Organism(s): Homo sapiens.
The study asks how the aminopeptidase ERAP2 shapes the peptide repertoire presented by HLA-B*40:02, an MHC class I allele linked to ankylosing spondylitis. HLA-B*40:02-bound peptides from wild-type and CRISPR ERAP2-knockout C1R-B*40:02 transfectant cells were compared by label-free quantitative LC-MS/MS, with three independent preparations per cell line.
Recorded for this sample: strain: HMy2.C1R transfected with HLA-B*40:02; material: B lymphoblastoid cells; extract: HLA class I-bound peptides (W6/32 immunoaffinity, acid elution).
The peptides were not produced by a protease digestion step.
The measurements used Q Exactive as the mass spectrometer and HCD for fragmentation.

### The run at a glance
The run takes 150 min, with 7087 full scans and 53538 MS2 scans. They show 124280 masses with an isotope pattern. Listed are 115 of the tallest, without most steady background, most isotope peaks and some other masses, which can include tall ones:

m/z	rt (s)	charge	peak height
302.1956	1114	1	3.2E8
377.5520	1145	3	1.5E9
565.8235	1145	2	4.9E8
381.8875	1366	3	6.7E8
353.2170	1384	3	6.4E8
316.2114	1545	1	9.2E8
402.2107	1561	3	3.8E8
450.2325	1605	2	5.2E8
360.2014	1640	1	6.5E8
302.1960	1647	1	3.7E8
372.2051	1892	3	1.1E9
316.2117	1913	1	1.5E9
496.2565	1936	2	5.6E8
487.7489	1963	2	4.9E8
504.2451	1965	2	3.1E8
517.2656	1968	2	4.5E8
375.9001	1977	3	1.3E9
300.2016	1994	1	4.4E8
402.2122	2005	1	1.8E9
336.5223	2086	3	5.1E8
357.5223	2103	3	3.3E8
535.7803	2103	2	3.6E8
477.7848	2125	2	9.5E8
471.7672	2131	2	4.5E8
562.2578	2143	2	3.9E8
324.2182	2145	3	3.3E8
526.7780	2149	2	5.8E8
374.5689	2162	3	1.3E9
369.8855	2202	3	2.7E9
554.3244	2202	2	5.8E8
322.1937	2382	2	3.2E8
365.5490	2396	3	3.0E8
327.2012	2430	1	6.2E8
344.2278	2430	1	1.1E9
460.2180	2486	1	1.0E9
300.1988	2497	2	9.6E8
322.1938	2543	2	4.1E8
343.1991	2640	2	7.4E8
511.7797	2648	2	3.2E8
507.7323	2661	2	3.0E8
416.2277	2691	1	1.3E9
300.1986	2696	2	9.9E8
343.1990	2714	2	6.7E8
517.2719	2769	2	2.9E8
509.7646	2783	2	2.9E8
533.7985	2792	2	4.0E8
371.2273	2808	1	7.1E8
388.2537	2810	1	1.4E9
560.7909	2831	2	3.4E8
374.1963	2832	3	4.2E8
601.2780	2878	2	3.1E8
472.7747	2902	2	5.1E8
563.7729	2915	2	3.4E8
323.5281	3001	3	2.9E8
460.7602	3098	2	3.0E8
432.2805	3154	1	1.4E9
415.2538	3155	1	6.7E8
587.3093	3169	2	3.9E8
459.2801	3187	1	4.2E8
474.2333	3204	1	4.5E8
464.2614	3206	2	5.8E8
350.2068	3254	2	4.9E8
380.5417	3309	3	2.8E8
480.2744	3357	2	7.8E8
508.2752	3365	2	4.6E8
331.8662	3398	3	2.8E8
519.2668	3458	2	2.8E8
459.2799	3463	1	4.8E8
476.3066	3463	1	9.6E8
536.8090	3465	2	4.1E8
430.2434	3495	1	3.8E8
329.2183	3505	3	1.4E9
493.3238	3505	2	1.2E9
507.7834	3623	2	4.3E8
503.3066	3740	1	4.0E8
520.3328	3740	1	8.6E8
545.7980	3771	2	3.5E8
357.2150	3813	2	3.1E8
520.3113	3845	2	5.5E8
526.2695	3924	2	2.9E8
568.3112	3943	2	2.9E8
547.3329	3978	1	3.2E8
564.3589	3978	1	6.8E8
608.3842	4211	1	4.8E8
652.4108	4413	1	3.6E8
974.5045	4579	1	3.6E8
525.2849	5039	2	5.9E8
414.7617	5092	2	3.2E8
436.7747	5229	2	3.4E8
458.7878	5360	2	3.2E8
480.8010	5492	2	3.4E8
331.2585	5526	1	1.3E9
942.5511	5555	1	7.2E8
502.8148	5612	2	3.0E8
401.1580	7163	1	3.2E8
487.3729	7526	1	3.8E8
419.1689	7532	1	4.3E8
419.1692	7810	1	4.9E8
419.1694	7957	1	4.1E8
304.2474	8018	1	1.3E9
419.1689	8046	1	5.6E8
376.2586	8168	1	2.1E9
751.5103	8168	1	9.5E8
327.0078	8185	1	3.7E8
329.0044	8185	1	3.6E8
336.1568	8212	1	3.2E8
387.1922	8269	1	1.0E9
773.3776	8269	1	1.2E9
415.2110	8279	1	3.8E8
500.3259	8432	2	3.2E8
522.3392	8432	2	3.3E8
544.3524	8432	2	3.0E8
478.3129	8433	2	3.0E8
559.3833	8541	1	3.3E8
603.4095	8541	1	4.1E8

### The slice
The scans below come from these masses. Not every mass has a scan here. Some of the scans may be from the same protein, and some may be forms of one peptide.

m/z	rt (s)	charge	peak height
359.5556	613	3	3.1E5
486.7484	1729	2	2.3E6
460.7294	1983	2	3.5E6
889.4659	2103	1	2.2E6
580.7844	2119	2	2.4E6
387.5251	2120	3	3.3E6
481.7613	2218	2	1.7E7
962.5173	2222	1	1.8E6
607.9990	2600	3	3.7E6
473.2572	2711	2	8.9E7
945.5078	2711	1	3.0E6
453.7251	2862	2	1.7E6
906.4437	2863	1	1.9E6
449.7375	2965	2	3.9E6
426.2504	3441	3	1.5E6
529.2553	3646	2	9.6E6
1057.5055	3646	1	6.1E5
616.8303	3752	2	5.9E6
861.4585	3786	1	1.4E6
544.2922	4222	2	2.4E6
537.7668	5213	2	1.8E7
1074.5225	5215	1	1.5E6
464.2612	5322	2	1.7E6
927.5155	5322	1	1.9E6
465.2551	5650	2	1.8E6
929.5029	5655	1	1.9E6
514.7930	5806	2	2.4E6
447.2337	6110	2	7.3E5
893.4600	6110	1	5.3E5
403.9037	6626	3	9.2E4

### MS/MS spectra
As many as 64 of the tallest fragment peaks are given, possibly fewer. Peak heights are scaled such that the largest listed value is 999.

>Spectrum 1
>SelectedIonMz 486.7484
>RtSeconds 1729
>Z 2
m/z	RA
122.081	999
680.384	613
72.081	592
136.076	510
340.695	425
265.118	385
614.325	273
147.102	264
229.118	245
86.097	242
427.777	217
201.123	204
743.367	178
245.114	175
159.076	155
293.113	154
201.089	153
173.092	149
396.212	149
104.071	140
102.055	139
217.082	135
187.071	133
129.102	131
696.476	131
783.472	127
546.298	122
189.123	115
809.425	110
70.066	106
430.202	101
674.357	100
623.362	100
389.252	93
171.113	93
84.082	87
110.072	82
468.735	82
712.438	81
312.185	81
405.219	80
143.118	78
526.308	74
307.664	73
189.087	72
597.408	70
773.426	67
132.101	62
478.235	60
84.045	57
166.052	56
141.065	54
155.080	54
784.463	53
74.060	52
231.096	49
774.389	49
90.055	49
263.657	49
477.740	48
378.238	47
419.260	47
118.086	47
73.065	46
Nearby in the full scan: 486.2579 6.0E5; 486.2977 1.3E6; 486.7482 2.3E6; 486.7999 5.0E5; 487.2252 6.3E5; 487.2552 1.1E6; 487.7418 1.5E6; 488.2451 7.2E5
Matched peaks: 70.066 (imm P) | 74.060 (imm T) | 84.045 (imm E-H2O) | 86.097 (imm L/I) | 102.055 (imm E) | 110.072 (imm H) | 132.101 (y(1)) | 136.076 (imm Y) | 263.657 (y(4)^2) | 265.118 (a(2)) | 293.113 (b(2)) | 312.185 (y(5)^2) | 340.695 (y(6)^2) | 389.252 (y(3)) | 396.212 (y(7)-H2O^2) | 405.219 (y(7)^2) | 477.740 (p-H2O^2) | 478.235 (p-NH3^2) | 526.308 (y(4)) | 623.362 (y(5)) | 680.384 (y(6)) | 809.425 (y(7))
Sequence: YEGPHRTL
Reliability: 99%
Other candidates: none in contention
Protein: Dendrin (DDN, O94850)

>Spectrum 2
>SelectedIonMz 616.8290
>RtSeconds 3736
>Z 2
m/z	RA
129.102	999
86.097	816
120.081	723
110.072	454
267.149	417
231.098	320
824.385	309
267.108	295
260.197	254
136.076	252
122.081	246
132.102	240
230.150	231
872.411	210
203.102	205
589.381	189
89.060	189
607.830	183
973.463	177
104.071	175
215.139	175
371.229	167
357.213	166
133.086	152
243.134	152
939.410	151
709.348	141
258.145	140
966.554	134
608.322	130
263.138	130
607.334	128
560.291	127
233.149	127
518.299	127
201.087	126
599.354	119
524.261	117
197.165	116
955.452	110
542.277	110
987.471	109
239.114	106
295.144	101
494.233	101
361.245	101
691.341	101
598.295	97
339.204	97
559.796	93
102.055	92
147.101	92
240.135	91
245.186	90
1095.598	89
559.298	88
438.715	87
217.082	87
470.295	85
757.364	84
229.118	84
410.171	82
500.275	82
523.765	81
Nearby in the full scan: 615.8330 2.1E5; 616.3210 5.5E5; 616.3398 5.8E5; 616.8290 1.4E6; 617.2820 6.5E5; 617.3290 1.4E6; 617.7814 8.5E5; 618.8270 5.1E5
Matched peaks: 86.097 (imm L/I) | 102.055 (imm E) | 110.072 (imm H) | 132.102 (y(1)) | 136.076 (imm Y) | 239.114 (a(2)) | 260.197 (y(2)) | 267.108 (b(2)) | 361.245 (y(3)) | 542.277 (b(9)-H2O^2) | 607.830 (p-H2O^2) | 608.322 (p-NH3^2) | 691.341 (b(6)-H2O) | 709.348 (b(6)) | 872.411 (b(7)) | 955.452 (b(8)-H2O) | 966.554 (y(8)) | 973.463 (b(8)) | 1095.598 (y(9))
Sequence: HEIESLYTKL
Reliability: 99%
Other candidates: none in contention
Protein: Serine/threonine-protein kinase WNK1 (WNK1, Q9H4A3)

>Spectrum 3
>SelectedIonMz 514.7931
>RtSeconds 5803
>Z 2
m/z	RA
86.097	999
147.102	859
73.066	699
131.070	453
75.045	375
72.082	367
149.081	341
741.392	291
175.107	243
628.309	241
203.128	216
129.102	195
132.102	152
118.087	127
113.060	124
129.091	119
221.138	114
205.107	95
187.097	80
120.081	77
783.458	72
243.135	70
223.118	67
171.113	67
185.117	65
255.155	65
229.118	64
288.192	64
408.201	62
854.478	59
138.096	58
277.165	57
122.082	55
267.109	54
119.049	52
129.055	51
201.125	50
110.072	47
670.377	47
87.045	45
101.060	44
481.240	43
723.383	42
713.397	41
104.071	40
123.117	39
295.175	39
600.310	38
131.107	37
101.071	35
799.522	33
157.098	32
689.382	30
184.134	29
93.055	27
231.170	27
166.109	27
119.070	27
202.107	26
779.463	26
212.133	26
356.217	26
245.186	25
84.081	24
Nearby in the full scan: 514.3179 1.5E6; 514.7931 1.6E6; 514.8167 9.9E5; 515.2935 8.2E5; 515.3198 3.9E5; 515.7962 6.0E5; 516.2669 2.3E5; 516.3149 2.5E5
Matched peaks: 72.082 (imm V) | 86.097 (imm L/I) | 110.072 (imm H) | 118.087 (y(1)) | 120.081 (imm F) | 157.098 (y(2)-H2O) | 175.107 (y(2)) | 267.109 (b(2)) | 288.192 (y(3)) | 481.240 (b(4)) | 600.310 (a(5)) | 628.309 (b(5)) | 713.397 (a(6)) | 723.383 (b(6)-H2O) | 741.392 (b(6)) | 854.478 (b(7))
Sequence: HETLFILGV
Reliability: 99%
Other candidates: none in contention
Protein: Ferredoxin-fold anticodon-binding domain-containing protein 1 (FDXACB1, Q9BRP7)

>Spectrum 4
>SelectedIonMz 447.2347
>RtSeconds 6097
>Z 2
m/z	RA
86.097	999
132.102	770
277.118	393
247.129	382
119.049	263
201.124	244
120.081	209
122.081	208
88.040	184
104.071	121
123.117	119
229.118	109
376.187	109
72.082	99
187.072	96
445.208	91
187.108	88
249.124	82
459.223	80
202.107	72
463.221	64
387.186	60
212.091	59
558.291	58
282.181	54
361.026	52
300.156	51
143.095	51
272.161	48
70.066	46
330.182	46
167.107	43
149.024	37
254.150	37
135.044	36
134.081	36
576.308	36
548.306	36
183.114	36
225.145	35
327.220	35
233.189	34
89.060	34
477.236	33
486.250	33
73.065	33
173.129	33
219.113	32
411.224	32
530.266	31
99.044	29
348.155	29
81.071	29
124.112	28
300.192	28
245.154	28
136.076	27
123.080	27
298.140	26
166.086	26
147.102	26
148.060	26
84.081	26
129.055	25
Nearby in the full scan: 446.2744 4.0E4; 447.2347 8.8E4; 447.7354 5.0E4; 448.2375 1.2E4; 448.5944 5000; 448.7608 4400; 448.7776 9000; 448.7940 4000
Matched peaks: 72.082 (imm V) | 86.097 (imm L/I) | 88.040 (imm D) | 120.081 (imm F) | 132.102 (y(1)) | 173.129 (SL-CO internal) | 183.114 (SL-H2O internal) | 187.072 (AD internal) | 187.108 (VS internal) | 201.124 (SL internal) | 229.118 (y(2)-H2O) | 247.129 (y(2)) | 249.124 (a(2)) | 254.150 (SLA-H2O internal) | 272.161 (SLA internal) | 277.118 (b(2)) | 282.181 (VSL-H2O internal) | 300.156 (y(3)-H2O) | 300.192 (VSL internal) | 376.187 (b(3)) | 387.186 (SLAD internal) | 445.208 (b(4)-H2O) | 463.221 (b(4)) | 548.306 (a(5)) | 558.291 (b(5)-H2O) | 576.308 (b(5))
Sequence: FEVSLADL
Reliability: 99%
Other candidates: none in contention
Protein: Small ribosomal subunit protein eS1 (RPS3A, P61247)

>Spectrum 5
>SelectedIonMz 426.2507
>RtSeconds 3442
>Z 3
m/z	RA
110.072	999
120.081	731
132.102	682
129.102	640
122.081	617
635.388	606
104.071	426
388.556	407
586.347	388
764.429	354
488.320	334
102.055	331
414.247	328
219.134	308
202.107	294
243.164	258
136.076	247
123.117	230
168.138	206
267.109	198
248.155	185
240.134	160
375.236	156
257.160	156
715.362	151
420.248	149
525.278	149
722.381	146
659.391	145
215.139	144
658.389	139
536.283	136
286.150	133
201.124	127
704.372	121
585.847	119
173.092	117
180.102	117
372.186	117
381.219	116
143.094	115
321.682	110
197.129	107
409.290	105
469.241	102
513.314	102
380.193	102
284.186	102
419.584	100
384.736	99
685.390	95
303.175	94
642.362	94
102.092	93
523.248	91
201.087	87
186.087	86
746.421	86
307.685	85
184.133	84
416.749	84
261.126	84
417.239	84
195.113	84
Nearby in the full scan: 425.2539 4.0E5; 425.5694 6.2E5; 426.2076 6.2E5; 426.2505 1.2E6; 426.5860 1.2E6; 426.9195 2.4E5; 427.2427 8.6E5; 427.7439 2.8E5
Matched peaks: 102.055 (imm E) | 120.081 (imm F) | 132.102 (y(1)) | 201.124 (y(2)-H2O) | 219.134 (y(2)) | 248.155 (b(4)-H2O^2) | 257.160 (b(4)^2) | 286.150 (b(2)) | 321.682 (b(5)^2) | 375.236 (y(3)) | 414.247 (b(3)) | 420.248 (p-H2O^3) | 488.320 (y(4)) | 513.314 (b(4)) | 635.388 (y(5)) | 642.362 (b(5)) | 746.421 (y(6)-H2O) | 764.429 (y(6))
Sequence: REKVEFLRSL
Reliability: 99%
Other candidates: none in contention
Protein: Endoplasmic reticulum membrane sensor NFE2L1 (NFE2L1, Q14494)

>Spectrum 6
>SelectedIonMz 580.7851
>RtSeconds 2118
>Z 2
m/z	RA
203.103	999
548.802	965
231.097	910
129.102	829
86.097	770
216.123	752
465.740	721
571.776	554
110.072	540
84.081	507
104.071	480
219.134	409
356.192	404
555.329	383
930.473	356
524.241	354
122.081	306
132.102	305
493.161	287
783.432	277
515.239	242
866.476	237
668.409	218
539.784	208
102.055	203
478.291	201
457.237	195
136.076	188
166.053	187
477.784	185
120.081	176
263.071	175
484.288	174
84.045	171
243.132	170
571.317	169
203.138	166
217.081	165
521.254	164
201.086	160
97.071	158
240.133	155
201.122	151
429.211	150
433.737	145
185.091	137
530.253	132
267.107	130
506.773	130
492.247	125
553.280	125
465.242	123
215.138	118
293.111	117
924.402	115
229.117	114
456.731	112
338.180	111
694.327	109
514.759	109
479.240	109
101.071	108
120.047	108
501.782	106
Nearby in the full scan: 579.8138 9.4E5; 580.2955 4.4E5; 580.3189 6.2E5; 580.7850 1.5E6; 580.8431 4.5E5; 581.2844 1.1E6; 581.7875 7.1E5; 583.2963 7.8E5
Matched peaks: 84.045 (imm E-H2O) | 84.081 (imm K-NH3) | 86.097 (imm L/I) | 102.055 (imm E) | 110.072 (imm H) | 132.102 (y(1)) | 201.122 (y(2)-H2O) | 203.103 (a(2)) | 219.134 (y(2)) | 229.117 (DI internal) | 231.097 (b(2)) | 263.071 (M[Oxidation]D internal) | 338.180 (y(3)-H2O) | 356.192 (y(3)) | 433.737 (y(8)-CH4SO^2) | 456.731 (y(8)-H2O^2) | 465.740 (y(8)^2) | 484.288 (y(4)) | 493.161 (b(4)) | 515.239 (b(9)^2) | 521.254 (y(9)-H2O^2) | 555.329 (y(5)) | 571.776 (p-H2O^2) | 668.409 (y(6)) | 783.432 (y(7)) | 866.476 (y(8)-CH4SO) | 930.473 (y(8))
Sequence: TEM[Oxidation]DIAKHSL
Reliability: 99%
Other candidates: none in contention
Protein: Protein CREG1 (CREG1, O75629)

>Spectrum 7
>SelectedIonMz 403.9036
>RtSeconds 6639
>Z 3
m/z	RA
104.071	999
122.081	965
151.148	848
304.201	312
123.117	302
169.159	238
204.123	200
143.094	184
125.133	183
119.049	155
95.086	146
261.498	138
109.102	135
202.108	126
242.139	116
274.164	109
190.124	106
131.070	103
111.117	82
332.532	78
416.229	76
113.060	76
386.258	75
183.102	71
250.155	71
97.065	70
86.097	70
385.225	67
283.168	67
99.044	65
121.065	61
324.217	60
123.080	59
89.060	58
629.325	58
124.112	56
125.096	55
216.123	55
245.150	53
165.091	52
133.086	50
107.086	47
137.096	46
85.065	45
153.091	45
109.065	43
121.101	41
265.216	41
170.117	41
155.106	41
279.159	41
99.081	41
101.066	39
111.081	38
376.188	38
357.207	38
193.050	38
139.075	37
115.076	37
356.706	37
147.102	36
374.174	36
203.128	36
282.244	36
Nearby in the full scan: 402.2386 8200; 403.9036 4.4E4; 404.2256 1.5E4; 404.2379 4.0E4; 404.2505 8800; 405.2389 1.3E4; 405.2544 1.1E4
Matched peaks: none made
Sequence: not identified

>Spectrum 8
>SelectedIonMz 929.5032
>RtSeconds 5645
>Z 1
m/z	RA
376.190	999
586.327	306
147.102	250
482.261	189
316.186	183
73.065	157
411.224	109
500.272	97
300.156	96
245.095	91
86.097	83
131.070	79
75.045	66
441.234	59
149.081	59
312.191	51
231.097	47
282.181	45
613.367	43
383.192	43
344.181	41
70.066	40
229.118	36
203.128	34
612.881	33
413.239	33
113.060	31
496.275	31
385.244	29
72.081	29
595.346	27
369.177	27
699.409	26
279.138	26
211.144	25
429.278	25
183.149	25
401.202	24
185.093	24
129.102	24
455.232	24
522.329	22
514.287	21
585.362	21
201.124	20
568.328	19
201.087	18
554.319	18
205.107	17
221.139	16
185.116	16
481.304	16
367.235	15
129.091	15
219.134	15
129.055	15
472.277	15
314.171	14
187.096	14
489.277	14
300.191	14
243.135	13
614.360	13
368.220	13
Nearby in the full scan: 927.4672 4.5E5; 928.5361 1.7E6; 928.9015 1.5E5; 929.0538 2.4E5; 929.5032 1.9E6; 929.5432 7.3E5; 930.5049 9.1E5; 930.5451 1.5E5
Matched peaks: 70.066 (imm P) | 86.097 (imm L/I) | 183.149 (IP-CO internal) | 211.144 (IP internal) | 231.097 (b(2)) | 243.135 (EI internal) | 245.095 (PM[Oxidation] internal) | 279.138 (y(2)) | 312.191 (y(3)-CH4SO) | 316.186 (a(3)) | 344.181 (b(3)) | 376.190 (y(3)) | 413.239 (a(4)) | 441.234 (b(4)) | 455.232 (PLPM[Oxidation] internal) | 489.277 (y(4)) | 522.329 (y(5)-CH4SO) | 554.319 (b(5)) | 586.327 (y(5)) | 699.409 (y(6))
Sequence: TEIPLPM[Oxidation]L
Reliability: 99%
Other candidates: none in contention
Protein: Septin-1 (SEPTIN1, Q8WYJ6)

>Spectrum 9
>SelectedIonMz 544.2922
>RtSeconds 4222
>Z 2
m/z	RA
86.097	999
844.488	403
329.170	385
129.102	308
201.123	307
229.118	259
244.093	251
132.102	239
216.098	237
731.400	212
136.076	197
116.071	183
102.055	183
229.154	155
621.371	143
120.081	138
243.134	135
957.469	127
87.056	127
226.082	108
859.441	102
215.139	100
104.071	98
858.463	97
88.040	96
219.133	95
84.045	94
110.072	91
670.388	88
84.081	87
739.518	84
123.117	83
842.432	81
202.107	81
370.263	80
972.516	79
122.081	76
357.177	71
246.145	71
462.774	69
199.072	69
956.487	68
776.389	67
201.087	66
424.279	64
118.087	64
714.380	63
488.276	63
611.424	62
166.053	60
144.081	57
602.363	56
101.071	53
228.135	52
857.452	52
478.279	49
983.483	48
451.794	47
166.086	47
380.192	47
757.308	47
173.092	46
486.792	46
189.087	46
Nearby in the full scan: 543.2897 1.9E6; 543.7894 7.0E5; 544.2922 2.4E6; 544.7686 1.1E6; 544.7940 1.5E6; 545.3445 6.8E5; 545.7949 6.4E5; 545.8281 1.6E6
Matched peaks: 84.045 (imm E-H2O) | 86.097 (imm L/I) | 87.056 (a(1)) | 102.055 (imm E) | 132.102 (y(1)) | 216.098 (a(2)) | 226.082 (b(2)-H2O) | 228.135 (y(2)-H2O) | 229.118 (y(2)-NH3) | 244.093 (b(2)) | 246.145 (y(2)) | 357.177 (b(3)) | 602.363 (y(5)) | 714.380 (y(6)-NH3) | 731.400 (y(6)) | 842.432 (b(7)) | 844.488 (y(7)) | 956.487 (b(8))
Sequence: NELERLSNL
Reliability: 99%
Other candidates: none in contention
Protein: Mediator of RNA polymerase II transcription subunit 27 (MED27, Q6P2C8)

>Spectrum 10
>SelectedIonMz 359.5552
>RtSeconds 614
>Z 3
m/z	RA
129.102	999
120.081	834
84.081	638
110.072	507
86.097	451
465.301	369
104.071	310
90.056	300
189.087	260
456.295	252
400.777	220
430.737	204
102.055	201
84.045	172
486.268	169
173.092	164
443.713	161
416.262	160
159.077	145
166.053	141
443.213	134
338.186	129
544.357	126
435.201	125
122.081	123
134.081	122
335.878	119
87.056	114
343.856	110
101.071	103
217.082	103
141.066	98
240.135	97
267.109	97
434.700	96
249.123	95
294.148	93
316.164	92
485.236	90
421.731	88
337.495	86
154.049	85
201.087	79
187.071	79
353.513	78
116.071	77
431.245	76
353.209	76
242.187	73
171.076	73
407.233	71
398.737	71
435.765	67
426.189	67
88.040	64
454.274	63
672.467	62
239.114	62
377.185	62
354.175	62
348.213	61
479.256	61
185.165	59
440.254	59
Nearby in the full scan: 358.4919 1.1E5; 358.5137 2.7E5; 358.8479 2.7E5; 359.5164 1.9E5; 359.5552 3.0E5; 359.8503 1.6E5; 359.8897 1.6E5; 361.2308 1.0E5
Matched peaks: 84.045 (imm E-H2O) | 84.081 (imm K-NH3) | 90.056 (y(1)) | 102.055 (imm E) | 120.081 (imm F) | 249.123 (a(2)) | 400.777 (y(7)^2) | 416.262 (y(4)) | 435.765 (b(7)-H2O^2) | 456.295 (y(8)-H2O^2) | 465.301 (y(8)^2) | 544.357 (y(5))
Sequence: FEKKKARVA
Reliability: 90%
Other candidates: none in contention
Protein: Trifunctional purine biosynthetic protein adenosine-3 (GART, P22102)

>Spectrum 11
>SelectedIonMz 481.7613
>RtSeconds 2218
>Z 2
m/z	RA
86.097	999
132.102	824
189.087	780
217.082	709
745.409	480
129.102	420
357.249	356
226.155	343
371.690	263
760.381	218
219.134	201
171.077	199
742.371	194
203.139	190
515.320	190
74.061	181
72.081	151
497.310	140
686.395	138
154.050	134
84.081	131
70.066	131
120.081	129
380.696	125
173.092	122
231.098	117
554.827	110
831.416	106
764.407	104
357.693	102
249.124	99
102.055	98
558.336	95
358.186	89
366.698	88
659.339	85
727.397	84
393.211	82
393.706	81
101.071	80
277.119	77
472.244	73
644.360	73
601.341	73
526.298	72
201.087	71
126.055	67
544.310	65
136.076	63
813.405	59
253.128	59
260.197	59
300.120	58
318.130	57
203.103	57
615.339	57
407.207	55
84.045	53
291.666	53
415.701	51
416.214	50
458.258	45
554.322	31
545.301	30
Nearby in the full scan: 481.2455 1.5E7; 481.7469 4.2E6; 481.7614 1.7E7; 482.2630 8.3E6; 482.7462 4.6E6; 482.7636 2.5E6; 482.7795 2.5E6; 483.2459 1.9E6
Matched peaks: 74.061 (imm T) | 84.045 (imm E-H2O) | 84.081 (imm K-NH3) | 86.097 (imm L/I) | 102.055 (imm E) | 132.102 (y(1)) | 173.092 (TA internal) | 189.087 (a(2)) | 203.139 (y(2)) | 217.082 (b(2)) | 371.690 (b(7)-H2O^2) | 380.696 (b(7)^2) | 407.207 (b(8)-H2O^2) | 416.214 (b(8)^2) | 458.258 (b(4)) | 545.301 (b(5)) | 659.339 (b(6)) | 742.371 (b(7)-H2O) | 760.381 (b(7)) | 813.405 (b(8)-H2O) | 831.416 (b(8))
Sequence: SEKISNTAI
Reliability: 99%
Other candidates: none in contention
Protein: Trifunctional purine biosynthetic protein adenosine-3 (GART, P22102)
Probably mixed in: SETEGTPKL [z=2] - 260.197 (y(2)) | 318.130 (b(3)) | 357.249 (y(3)) | 515.320 (y(5)) | 644.360 (y(6)) | 745.409 (y(7))

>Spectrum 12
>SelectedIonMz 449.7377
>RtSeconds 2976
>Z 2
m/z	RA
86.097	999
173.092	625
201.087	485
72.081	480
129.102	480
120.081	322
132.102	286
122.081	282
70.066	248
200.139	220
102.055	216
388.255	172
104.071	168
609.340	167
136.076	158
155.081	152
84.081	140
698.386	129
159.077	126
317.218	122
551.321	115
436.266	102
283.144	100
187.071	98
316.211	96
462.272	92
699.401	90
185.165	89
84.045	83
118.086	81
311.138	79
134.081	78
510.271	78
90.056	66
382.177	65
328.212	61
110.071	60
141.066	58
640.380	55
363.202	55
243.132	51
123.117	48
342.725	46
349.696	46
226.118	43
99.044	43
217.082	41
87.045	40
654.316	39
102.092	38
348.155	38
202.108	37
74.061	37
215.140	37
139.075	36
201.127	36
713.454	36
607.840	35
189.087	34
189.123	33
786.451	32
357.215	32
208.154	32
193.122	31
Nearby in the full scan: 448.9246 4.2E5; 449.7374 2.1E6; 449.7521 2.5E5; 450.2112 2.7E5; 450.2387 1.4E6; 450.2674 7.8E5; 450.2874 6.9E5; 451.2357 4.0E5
Matched peaks: 72.081 (imm V) | 84.045 (imm E-H2O) | 84.081 (imm K-NH3) | 90.056 (y(1)) | 102.055 (imm E) | 120.081 (imm F) | 136.076 (imm Y) | 173.092 (a(2)) | 189.123 (y(2)) | 201.087 (b(2)) | 317.218 (y(3)) | 348.155 (b(3)) | 349.696 (y(6)^2) | 363.202 (YAK internal) | 382.177 (FYA internal) | 388.255 (y(4)) | 462.272 (YAKV internal) | 510.271 (FYAK internal) | 551.321 (y(5)) | 698.386 (y(6))
Sequence: AEFYAKVA
Reliability: 55%
Other candidates: AEFYALKG - 40%
Protein: 1-acyl-sn-glycerol-3-phosphate acyltransferase beta (AGPAT2, O15120), if the peptide is right

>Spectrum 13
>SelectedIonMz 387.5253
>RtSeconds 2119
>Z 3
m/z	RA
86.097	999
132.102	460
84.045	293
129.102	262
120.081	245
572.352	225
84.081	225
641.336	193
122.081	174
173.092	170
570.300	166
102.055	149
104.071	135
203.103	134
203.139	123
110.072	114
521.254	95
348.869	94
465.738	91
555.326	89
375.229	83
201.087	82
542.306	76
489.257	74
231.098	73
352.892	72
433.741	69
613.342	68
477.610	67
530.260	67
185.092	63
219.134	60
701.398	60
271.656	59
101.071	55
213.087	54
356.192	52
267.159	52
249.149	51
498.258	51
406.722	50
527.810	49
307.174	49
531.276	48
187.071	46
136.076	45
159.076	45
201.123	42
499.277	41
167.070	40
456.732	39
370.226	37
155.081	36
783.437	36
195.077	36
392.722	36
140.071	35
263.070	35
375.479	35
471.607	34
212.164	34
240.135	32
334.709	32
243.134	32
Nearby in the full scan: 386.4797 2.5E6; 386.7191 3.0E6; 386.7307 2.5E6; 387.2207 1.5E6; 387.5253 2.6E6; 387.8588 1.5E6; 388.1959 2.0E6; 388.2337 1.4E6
Same neutral mass as scan 6, at another charge and at about the same time. Recurring here: that scan's b(2), y(1), y(2), y(3), y(5), y(7) and y(8)^2.
Matched peaks: 84.045 (imm E-H2O) | 84.081 (imm K-NH3) | 86.097 (imm L/I) | 102.055 (imm E) | 110.072 (imm H) | 132.102 (y(1)) | 201.123 (y(2)-H2O) | 203.103 (a(2)) | 213.087 (b(2)-H2O) | 219.134 (y(2)) | 231.098 (b(2)) | 334.709 (y(6)^2) | 356.192 (y(3)) | 433.741 (y(8)-CH4SO^2) | 456.732 (y(8)-H2O^2) | 465.738 (y(8)^2) | 498.258 (y(9)-CH4SO^2) | 521.254 (y(9)-H2O^2) | 530.260 (y(9)^2) | 555.326 (y(5)) | 783.437 (y(7))
Sequence: TEM[Oxidation]DIAKHSL
Reliability: 99%
Other candidates: none in contention
Protein: Protein CREG1 (CREG1, O75629)

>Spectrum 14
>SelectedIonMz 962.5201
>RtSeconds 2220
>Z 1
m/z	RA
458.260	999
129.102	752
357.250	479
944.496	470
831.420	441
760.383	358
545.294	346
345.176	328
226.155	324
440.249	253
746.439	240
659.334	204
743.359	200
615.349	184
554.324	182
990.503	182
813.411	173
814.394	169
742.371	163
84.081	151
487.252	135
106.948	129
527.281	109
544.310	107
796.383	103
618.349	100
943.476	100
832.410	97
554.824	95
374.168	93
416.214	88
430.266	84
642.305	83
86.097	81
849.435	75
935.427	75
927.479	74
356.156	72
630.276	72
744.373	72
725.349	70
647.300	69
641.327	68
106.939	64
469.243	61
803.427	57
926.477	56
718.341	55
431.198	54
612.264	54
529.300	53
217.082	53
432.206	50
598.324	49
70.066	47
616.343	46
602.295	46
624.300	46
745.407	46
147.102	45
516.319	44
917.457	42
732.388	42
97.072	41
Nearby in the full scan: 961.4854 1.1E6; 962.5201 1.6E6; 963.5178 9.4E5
Same neutral mass as scan 11, in a different charge state and at about the same time. Recurring here: scan 11's b(2), b(4), b(5), b(6), b(7) and b(8).
Matched peaks: 84.081 (imm K-NH3) | 86.097 (imm L/I) | 217.082 (b(2)) | 345.176 (b(3)) | 374.168 (SNTA internal) | 416.214 (ISNT internal) | 430.266 (a(4)) | 440.249 (b(4)-H2O) | 458.260 (b(4)) | 487.252 (y(5)-H2O) | 527.281 (b(5)-H2O) | 545.294 (b(5)) | 618.349 (y(6)) | 641.327 (b(6)-H2O) | 642.305 (b(6)-NH3) | 659.334 (b(6)) | 732.388 (a(7)) | 742.371 (b(7)-H2O) | 743.359 (b(7)-NH3) | 746.439 (y(7)) | 760.383 (b(7)) | 803.427 (a(8)) | 813.411 (b(8)-H2O) | 814.394 (b(8)-NH3) | 831.420 (b(8)) | 944.496 (p-H2O)
Sequence: SEKISNTAI
Reliability: 99%
Other candidates: none in contention
Protein: Trifunctional purine biosynthetic protein adenosine-3 (GART, P22102)

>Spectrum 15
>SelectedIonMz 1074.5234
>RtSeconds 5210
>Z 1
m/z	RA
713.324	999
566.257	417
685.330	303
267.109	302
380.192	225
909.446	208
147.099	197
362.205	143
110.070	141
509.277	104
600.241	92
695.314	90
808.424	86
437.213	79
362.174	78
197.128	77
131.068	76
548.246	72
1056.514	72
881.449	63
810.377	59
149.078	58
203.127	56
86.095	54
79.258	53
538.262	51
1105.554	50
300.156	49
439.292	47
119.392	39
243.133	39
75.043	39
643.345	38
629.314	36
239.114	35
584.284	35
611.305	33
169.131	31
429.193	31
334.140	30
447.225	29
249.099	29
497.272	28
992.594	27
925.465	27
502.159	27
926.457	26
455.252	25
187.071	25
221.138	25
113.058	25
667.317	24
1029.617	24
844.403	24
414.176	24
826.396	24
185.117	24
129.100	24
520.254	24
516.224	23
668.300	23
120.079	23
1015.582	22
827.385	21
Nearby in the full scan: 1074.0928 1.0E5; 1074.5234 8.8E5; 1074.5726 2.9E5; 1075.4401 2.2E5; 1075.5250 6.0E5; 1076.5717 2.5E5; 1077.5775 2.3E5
Matched peaks: 86.095 (imm L/I) | 110.070 (imm H) | 120.079 (imm F) | 187.071 (GE internal) | 197.128 (PV internal) | 239.114 (a(2)) | 243.133 (EI internal) | 267.109 (b(2)) | 300.156 (EIG internal) | 334.140 (GEF internal) | 362.205 (y(3)) | 380.192 (b(3)) | 437.213 (b(4)) | 447.225 (IGEF internal) | 509.277 (y(4)) | 538.262 (a(5)) | 548.246 (b(5)-H2O) | 566.257 (b(5)) | 685.330 (a(6)) | 695.314 (b(6)-H2O) | 713.324 (b(6)) | 808.424 (y(7)) | 810.377 (b(7)) | 881.449 (a(8)) | 909.446 (b(8)) | 1056.514 (p-H2O)
Sequence: HEIGEFPVF
Reliability: 99%
Other candidates: none in contention
Protein: Histone-lysine N-methyltransferase NSD2 (NSD2, O96028)

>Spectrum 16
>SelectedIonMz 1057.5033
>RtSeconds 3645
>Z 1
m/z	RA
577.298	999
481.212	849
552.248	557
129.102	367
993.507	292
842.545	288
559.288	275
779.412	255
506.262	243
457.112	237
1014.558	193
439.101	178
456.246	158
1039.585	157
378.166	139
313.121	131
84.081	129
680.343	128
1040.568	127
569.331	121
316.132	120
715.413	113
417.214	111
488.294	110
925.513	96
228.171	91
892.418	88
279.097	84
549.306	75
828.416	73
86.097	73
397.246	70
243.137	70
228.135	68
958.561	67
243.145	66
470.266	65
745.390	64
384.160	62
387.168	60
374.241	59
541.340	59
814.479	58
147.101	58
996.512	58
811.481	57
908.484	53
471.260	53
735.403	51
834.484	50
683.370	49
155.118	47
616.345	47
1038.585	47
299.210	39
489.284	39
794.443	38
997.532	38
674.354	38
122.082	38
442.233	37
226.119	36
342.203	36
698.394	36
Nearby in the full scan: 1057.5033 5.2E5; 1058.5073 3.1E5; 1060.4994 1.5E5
Matched peaks: 84.081 (imm K-NH3) | 228.171 (VK internal) | 279.097 (b(2)) | 299.210 (VKA internal) | 313.121 (y(2)) | 316.132 (PAM[Oxidation] internal) | 378.166 (b(3)) | 384.160 (y(3)) | 387.168 (APAM[Oxidation] internal) | 417.214 (y(4)-CH4SO) | 481.212 (y(4)) | 506.262 (b(4)) | 549.306 (a(5)) | 552.248 (y(5)) | 559.288 (b(5)-H2O) | 577.298 (b(5)) | 616.345 (y(6)-CH4SO) | 674.354 (b(6)) | 680.343 (y(6)) | 715.413 (y(7)-CH4SO) | 745.390 (b(7)) | 779.412 (y(7)) | 892.418 (b(8)) | 993.507 (p-CH4SO)
Sequence: YDVKAPAM[Oxidation]F
Reliability: 99%
Other candidates: none in contention
Protein: Small ribosomal subunit protein eS1 (RPS3A, P61247)

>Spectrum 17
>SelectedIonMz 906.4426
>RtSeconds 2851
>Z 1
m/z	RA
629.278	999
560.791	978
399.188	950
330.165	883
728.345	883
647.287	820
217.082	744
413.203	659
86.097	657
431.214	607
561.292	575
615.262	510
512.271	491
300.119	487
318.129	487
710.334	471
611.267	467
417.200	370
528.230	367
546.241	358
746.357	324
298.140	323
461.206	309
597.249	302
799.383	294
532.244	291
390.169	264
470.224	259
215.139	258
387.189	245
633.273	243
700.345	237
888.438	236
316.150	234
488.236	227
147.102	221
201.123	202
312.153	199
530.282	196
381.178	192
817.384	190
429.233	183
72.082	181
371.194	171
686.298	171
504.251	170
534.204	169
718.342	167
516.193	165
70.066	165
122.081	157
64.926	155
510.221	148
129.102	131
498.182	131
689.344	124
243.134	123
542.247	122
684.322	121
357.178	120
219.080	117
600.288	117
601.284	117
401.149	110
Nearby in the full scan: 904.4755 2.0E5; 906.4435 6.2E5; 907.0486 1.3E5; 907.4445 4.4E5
Matched peaks: 72.082 (imm V) | 86.097 (imm L/I) | 217.082 (b(2)) | 298.140 (DTV-H2O internal) | 300.119 (TDT-H2O internal) | 316.150 (DTV internal) | 318.129 (TDT internal) | 330.165 (b(3)) | 387.189 (DTVA internal) | 413.203 (b(4)-H2O) | 417.200 (TDTV internal) | 431.214 (b(4)) | 528.230 (b(5)-H2O) | 546.241 (b(5)) | 629.278 (b(6)-H2O) | 647.287 (b(6)) | 728.345 (b(7)-H2O) | 746.357 (b(7)) | 799.383 (b(8)-H2O) | 888.438 (p-H2O)
Sequence: SEITDTVAA
Reliability: 99%
Other candidates: none in contention
Protein: Serine/threonine-protein kinase WNK1 (WNK1, Q9H4A3)

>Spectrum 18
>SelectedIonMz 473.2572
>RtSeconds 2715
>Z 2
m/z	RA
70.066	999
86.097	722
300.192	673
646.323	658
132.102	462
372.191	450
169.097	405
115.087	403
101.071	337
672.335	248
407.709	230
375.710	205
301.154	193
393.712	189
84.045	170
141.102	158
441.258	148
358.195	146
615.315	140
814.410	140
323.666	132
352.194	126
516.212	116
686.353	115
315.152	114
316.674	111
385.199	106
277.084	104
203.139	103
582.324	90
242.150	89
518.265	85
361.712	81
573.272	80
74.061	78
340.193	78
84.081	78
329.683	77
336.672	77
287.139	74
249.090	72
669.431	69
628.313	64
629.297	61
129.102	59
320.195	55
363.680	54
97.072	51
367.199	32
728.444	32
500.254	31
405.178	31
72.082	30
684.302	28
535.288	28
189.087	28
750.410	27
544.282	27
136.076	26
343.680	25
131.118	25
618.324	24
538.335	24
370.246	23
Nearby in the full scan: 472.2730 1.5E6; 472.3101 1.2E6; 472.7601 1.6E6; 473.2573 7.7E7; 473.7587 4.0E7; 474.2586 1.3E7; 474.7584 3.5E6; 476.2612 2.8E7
Matched peaks: 70.066 (imm P) | 84.045 (imm E-H2O) | 84.081 (imm K-NH3) | 86.097 (imm L/I) | 101.071 (imm Q) | 132.102 (y(1)) | 141.102 (PA-CO internal) | 169.097 (PA internal) | 203.139 (y(2)) | 242.150 (IQ internal) | 249.090 (a(2)) | 277.084 (b(2)) | 300.192 (y(3)) | 315.152 (b(5)-NH3^2) | 323.666 (b(5)^2) | 363.680 (b(6)-NH3^2) | 370.246 (KIQ internal) | 372.191 (b(6)^2) | 405.178 (b(3)) | 407.709 (b(7)^2) | 441.258 (p-CH4SO^2) | 500.254 (b(4)-H2O) | 518.265 (b(4)) | 582.324 (b(5)-CH4SO) | 618.324 (a(5)) | 628.313 (b(5)-H2O) | 629.297 (b(5)-NH3) | 646.323 (b(5)) | 669.431 (y(6)) | 750.410 (b(7)-CH4SO) | 814.410 (b(7))
Sequence: M[Oxidation]EKIQPAL
Reliability: 99%
Other candidates: none in contention
Protein: Prefoldin subunit 5 (PFDN5, Q99471)

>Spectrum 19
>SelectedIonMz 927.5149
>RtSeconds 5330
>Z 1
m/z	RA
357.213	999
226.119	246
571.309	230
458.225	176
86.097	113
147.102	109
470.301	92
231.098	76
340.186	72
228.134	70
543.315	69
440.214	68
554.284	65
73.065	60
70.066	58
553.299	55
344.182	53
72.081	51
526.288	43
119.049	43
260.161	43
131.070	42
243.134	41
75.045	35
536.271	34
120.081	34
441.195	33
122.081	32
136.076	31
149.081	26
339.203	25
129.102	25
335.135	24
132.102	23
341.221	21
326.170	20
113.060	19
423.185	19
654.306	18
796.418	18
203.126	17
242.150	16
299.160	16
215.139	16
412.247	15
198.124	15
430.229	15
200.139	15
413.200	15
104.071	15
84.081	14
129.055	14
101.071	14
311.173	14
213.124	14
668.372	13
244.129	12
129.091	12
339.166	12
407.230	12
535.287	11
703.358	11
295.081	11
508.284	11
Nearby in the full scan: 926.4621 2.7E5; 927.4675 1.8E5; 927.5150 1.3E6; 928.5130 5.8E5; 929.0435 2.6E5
Matched peaks: 70.066 (imm P) | 86.097 (imm L/I) | 101.071 (imm Q) | 132.102 (y(1)) | 198.124 (PQ-CO internal) | 200.139 (LN-CO internal) | 215.139 (EL-CO internal) | 226.119 (PQ internal) | 228.134 (LN internal) | 231.098 (b(2)) | 242.150 (y(2)-H2O) | 243.134 (EL internal) | 260.161 (y(2)) | 339.203 (y(3)-H2O) | 341.221 (LNL internal) | 344.182 (b(3)) | 357.213 (y(3)) | 430.229 (a(4)) | 440.214 (b(4)-H2O) | 441.195 (b(4)-NH3) | 458.225 (b(4)) | 470.301 (y(4)) | 543.315 (a(5)) | 553.299 (b(5)-H2O) | 554.284 (b(5)-NH3) | 571.309 (b(5)) | 796.418 (b(7))
Sequence: TELNLPQL
Reliability: 99%
Other candidates: none in contention
Protein: Prefoldin subunit 5 (PFDN5, Q99471)

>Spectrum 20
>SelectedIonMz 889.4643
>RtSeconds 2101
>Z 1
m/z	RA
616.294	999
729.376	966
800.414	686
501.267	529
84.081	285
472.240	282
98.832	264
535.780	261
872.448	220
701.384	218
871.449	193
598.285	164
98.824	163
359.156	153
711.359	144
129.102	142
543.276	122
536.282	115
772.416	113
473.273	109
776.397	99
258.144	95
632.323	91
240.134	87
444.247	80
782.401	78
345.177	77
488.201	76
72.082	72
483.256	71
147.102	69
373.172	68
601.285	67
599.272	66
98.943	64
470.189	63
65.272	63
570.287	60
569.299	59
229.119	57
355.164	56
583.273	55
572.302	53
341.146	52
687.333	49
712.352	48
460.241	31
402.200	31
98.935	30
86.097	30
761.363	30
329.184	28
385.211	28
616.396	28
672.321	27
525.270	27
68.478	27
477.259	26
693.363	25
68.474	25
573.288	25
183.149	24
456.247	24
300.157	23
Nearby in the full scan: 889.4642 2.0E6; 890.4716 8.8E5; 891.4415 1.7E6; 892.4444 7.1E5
Matched peaks: 72.082 (imm V) | 84.081 (imm K-NH3) | 86.097 (imm L/I) | 229.119 (DI internal) | 258.144 (b(2)) | 300.157 (DIA internal) | 345.177 (b(3)) | 359.156 (SGVD internal) | 373.172 (ESGV internal) | 402.200 (b(4)) | 473.273 (a(5)) | 483.256 (b(5)-H2O) | 501.267 (b(5)) | 598.285 (b(6)-H2O) | 599.272 (b(6)-NH3) | 616.294 (b(6)) | 632.323 (y(7)) | 701.384 (a(7)) | 712.352 (b(7)-NH3) | 729.376 (b(7)) | 761.363 (y(8)) | 772.416 (a(8)) | 782.401 (b(8)-H2O) | 800.414 (b(8)) | 871.449 (p-H2O)
Sequence: KESGVDIAA
Reliability: 99%
Other candidates: none in contention
Protein: Trifunctional purine biosynthetic protein adenosine-3 (GART, P22102)

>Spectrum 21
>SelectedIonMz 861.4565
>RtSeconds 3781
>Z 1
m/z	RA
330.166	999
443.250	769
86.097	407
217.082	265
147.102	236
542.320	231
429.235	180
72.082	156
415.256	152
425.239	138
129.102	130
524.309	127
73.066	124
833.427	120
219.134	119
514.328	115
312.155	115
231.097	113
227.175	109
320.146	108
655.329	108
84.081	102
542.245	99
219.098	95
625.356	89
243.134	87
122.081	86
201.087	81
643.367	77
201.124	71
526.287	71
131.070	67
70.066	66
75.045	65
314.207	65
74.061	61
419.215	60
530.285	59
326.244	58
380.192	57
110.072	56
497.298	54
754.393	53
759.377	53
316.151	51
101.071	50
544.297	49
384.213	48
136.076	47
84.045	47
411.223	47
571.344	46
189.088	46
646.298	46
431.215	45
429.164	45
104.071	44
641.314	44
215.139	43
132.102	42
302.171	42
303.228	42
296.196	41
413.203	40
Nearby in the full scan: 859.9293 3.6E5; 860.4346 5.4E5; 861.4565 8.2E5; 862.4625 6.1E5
Matched peaks: 72.082 (imm V) | 74.061 (imm T) | 84.045 (imm E-H2O) | 86.097 (imm L/I) | 189.088 (a(2)) | 201.087 (y(2)-H2O) | 201.124 (VT internal) | 215.139 (EL-CO internal) | 217.082 (b(2)) | 219.098 (y(2)) | 227.175 (LL internal) | 231.097 (TE internal) | 243.134 (EL internal) | 296.196 (LVT-H2O internal) | 302.171 (a(3)) | 314.207 (LVT internal) | 320.146 (y(3)) | 326.244 (LLV internal) | 330.166 (b(3)) | 415.256 (a(4)) | 419.215 (y(4)) | 425.239 (b(4)-H2O) | 443.250 (b(4)) | 514.328 (a(5)) | 524.309 (b(5)-H2O) | 542.320 (b(5)) | 625.356 (b(6)-H2O) | 643.367 (b(6)) | 754.393 (b(7)-H2O)
Sequence: SELLVTEA
Reliability: 90%
Other candidates: none in contention
Protein: Rho guanine nucleotide exchange factor 1 (ARHGEF1, Q92888)

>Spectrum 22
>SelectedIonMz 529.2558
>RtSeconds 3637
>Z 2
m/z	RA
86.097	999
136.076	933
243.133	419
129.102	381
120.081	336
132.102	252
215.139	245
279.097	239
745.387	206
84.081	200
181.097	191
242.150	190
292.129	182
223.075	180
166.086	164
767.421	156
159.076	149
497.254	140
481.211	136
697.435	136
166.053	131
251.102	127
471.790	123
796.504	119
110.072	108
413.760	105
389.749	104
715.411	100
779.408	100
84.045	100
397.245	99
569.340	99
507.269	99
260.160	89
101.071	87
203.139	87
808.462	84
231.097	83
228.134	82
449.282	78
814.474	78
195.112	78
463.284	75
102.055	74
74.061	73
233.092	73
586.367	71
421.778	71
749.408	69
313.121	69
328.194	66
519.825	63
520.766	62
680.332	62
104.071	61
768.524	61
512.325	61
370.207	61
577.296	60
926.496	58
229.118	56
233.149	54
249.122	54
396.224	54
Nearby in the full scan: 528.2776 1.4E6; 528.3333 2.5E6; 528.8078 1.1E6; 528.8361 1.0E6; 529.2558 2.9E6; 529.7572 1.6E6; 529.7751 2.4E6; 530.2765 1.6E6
The same neutral mass as scan 16, at another charge and at about the same time. The peaks in common include scan 16's b(2), b(5), b(7), y(2), y(4) and y(7).
Matched peaks: 84.081 (imm K-NH3) | 120.081 (imm F) | 136.076 (imm Y) | 166.086 (y(1)) | 249.122 (y(2)-CH4SO) | 251.102 (a(2)) | 279.097 (b(2)) | 313.121 (y(2)) | 481.211 (y(4)) | 497.254 (p-CH4SO^2) | 577.296 (b(5)) | 715.411 (y(7)-CH4SO) | 745.387 (b(7)) | 779.408 (y(7))
Sequence: YDVKAPAM[Oxidation]F
Reliability: 99%
Other candidates: none in contention
Protein: Small ribosomal subunit protein eS1 (RPS3A, P61247)

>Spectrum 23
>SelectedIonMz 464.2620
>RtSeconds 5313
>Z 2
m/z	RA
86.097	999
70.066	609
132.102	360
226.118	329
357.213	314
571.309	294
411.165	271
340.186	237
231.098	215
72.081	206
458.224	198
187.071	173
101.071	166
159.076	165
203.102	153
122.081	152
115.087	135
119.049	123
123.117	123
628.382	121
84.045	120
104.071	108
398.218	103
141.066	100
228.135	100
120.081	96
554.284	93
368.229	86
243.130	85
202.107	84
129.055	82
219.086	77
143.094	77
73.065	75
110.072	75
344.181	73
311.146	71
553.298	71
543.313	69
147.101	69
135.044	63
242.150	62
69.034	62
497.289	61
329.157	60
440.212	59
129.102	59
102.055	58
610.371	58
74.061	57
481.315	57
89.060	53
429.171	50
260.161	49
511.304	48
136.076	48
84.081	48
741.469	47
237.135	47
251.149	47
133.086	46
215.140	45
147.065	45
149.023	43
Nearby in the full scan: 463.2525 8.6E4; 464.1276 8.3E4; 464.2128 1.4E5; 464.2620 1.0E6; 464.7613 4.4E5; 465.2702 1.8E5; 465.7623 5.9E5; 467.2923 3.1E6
The same neutral mass as scan 19, in a different charge state and at about the same time. The peaks in common include that scan's b(2), b(3), b(4), b(5), y(1), y(2) and y(3).
Matched peaks: 70.066 (imm P) | 74.061 (a(1)) | 84.045 (imm E-H2O) | 86.097 (imm L/I) | 101.071 (imm Q) | 102.055 (imm E) | 132.102 (y(1)) | 203.102 (a(2)) | 226.118 (PQ internal) | 228.135 (LN internal) | 231.098 (b(2)) | 242.150 (y(2)-H2O) | 243.130 (y(2)-NH3) | 260.161 (y(2)) | 340.186 (y(3)-NH3) | 344.181 (b(3)) | 357.213 (y(3)) | 440.212 (b(4)-H2O) | 458.224 (b(4)) | 543.313 (a(5)) | 553.298 (b(5)-H2O) | 554.284 (b(5)-NH3) | 571.309 (b(5))
Sequence: TELNLPQL
Reliability: 99%
Other candidates: none in contention
Protein: Prefoldin subunit 5 (PFDN5, Q99471)

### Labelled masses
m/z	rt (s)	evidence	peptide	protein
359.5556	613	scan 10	FEKKKARVA	GART
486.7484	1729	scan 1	YEGPHRTL	DDN
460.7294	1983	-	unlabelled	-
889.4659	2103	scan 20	KESGVDIAA	GART
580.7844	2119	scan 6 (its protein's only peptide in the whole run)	TEM[Oxidation]DIAKHSL	CREG1 (rests on one peptide)
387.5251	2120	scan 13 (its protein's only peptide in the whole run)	TEM[Oxidation]DIAKHSL	CREG1 (rests on one peptide)
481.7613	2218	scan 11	SEKISNTAI	GART
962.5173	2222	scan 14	SEKISNTAI	GART
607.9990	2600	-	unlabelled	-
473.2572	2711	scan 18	M[Oxidation]EKIQPAL	PFDN5
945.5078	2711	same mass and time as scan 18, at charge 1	M[Oxidation]EKIQPAL	PFDN5
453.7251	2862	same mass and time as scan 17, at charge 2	SEITDTVAA	WNK1
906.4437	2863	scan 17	SEITDTVAA	WNK1
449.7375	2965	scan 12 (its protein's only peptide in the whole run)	AEFYAKVA (uncertain)	AGPAT2, if the peptide is right (rests on one peptide)
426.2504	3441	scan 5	REKVEFLRSL	NFE2L1
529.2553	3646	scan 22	YDVKAPAM[Oxidation]F	RPS3A
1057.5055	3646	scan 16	YDVKAPAM[Oxidation]F	RPS3A
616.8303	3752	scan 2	HEIESLYTKL	WNK1
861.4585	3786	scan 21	SELLVTEA	ARHGEF1
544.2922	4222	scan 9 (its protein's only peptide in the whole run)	NELERLSNL	MED27 (rests on one peptide)
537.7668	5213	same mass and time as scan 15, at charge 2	HEIGEFPVF	NSD2
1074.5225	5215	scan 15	HEIGEFPVF	NSD2
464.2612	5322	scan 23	TELNLPQL	PFDN5
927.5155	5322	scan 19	TELNLPQL	PFDN5
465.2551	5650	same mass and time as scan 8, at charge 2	TEIPLPM[Oxidation]L	SEPTIN1
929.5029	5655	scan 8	TEIPLPM[Oxidation]L	SEPTIN1
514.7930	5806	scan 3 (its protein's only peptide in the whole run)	HETLFILGV	FDXACB1 (rests on one peptide)
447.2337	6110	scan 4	FEVSLADL	RPS3A
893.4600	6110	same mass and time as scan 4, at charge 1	FEVSLADL	RPS3A
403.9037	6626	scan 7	unlabelled	-

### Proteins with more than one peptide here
- Scans 2 and 17: 2 peptides of Serine/threonine-protein kinase WNK1 (WNK1, Q9H4A3). These scans cover residues 1276-1284 and 2096-2105 of its 2382 residues.
- Scans 4, 16 and 22: 2 peptides of Small ribosomal subunit protein eS1 (RPS3A, P61247). These scans cover residues 31-39 and 67-74 of its 264 residues.
- Scans 10, 11, 14 and 20: 3 peptides of Trifunctional purine biosynthetic protein adenosine-3 (GART, P22102). These scans cover residues 42-50, 438-446 and 803-811 of its 1010 residues.
- Scans 18, 19 and 23: 2 peptides of Prefoldin subunit 5 (PFDN5, Q99471). These scans cover residues 8-15 and 114-121 of its 154 residues.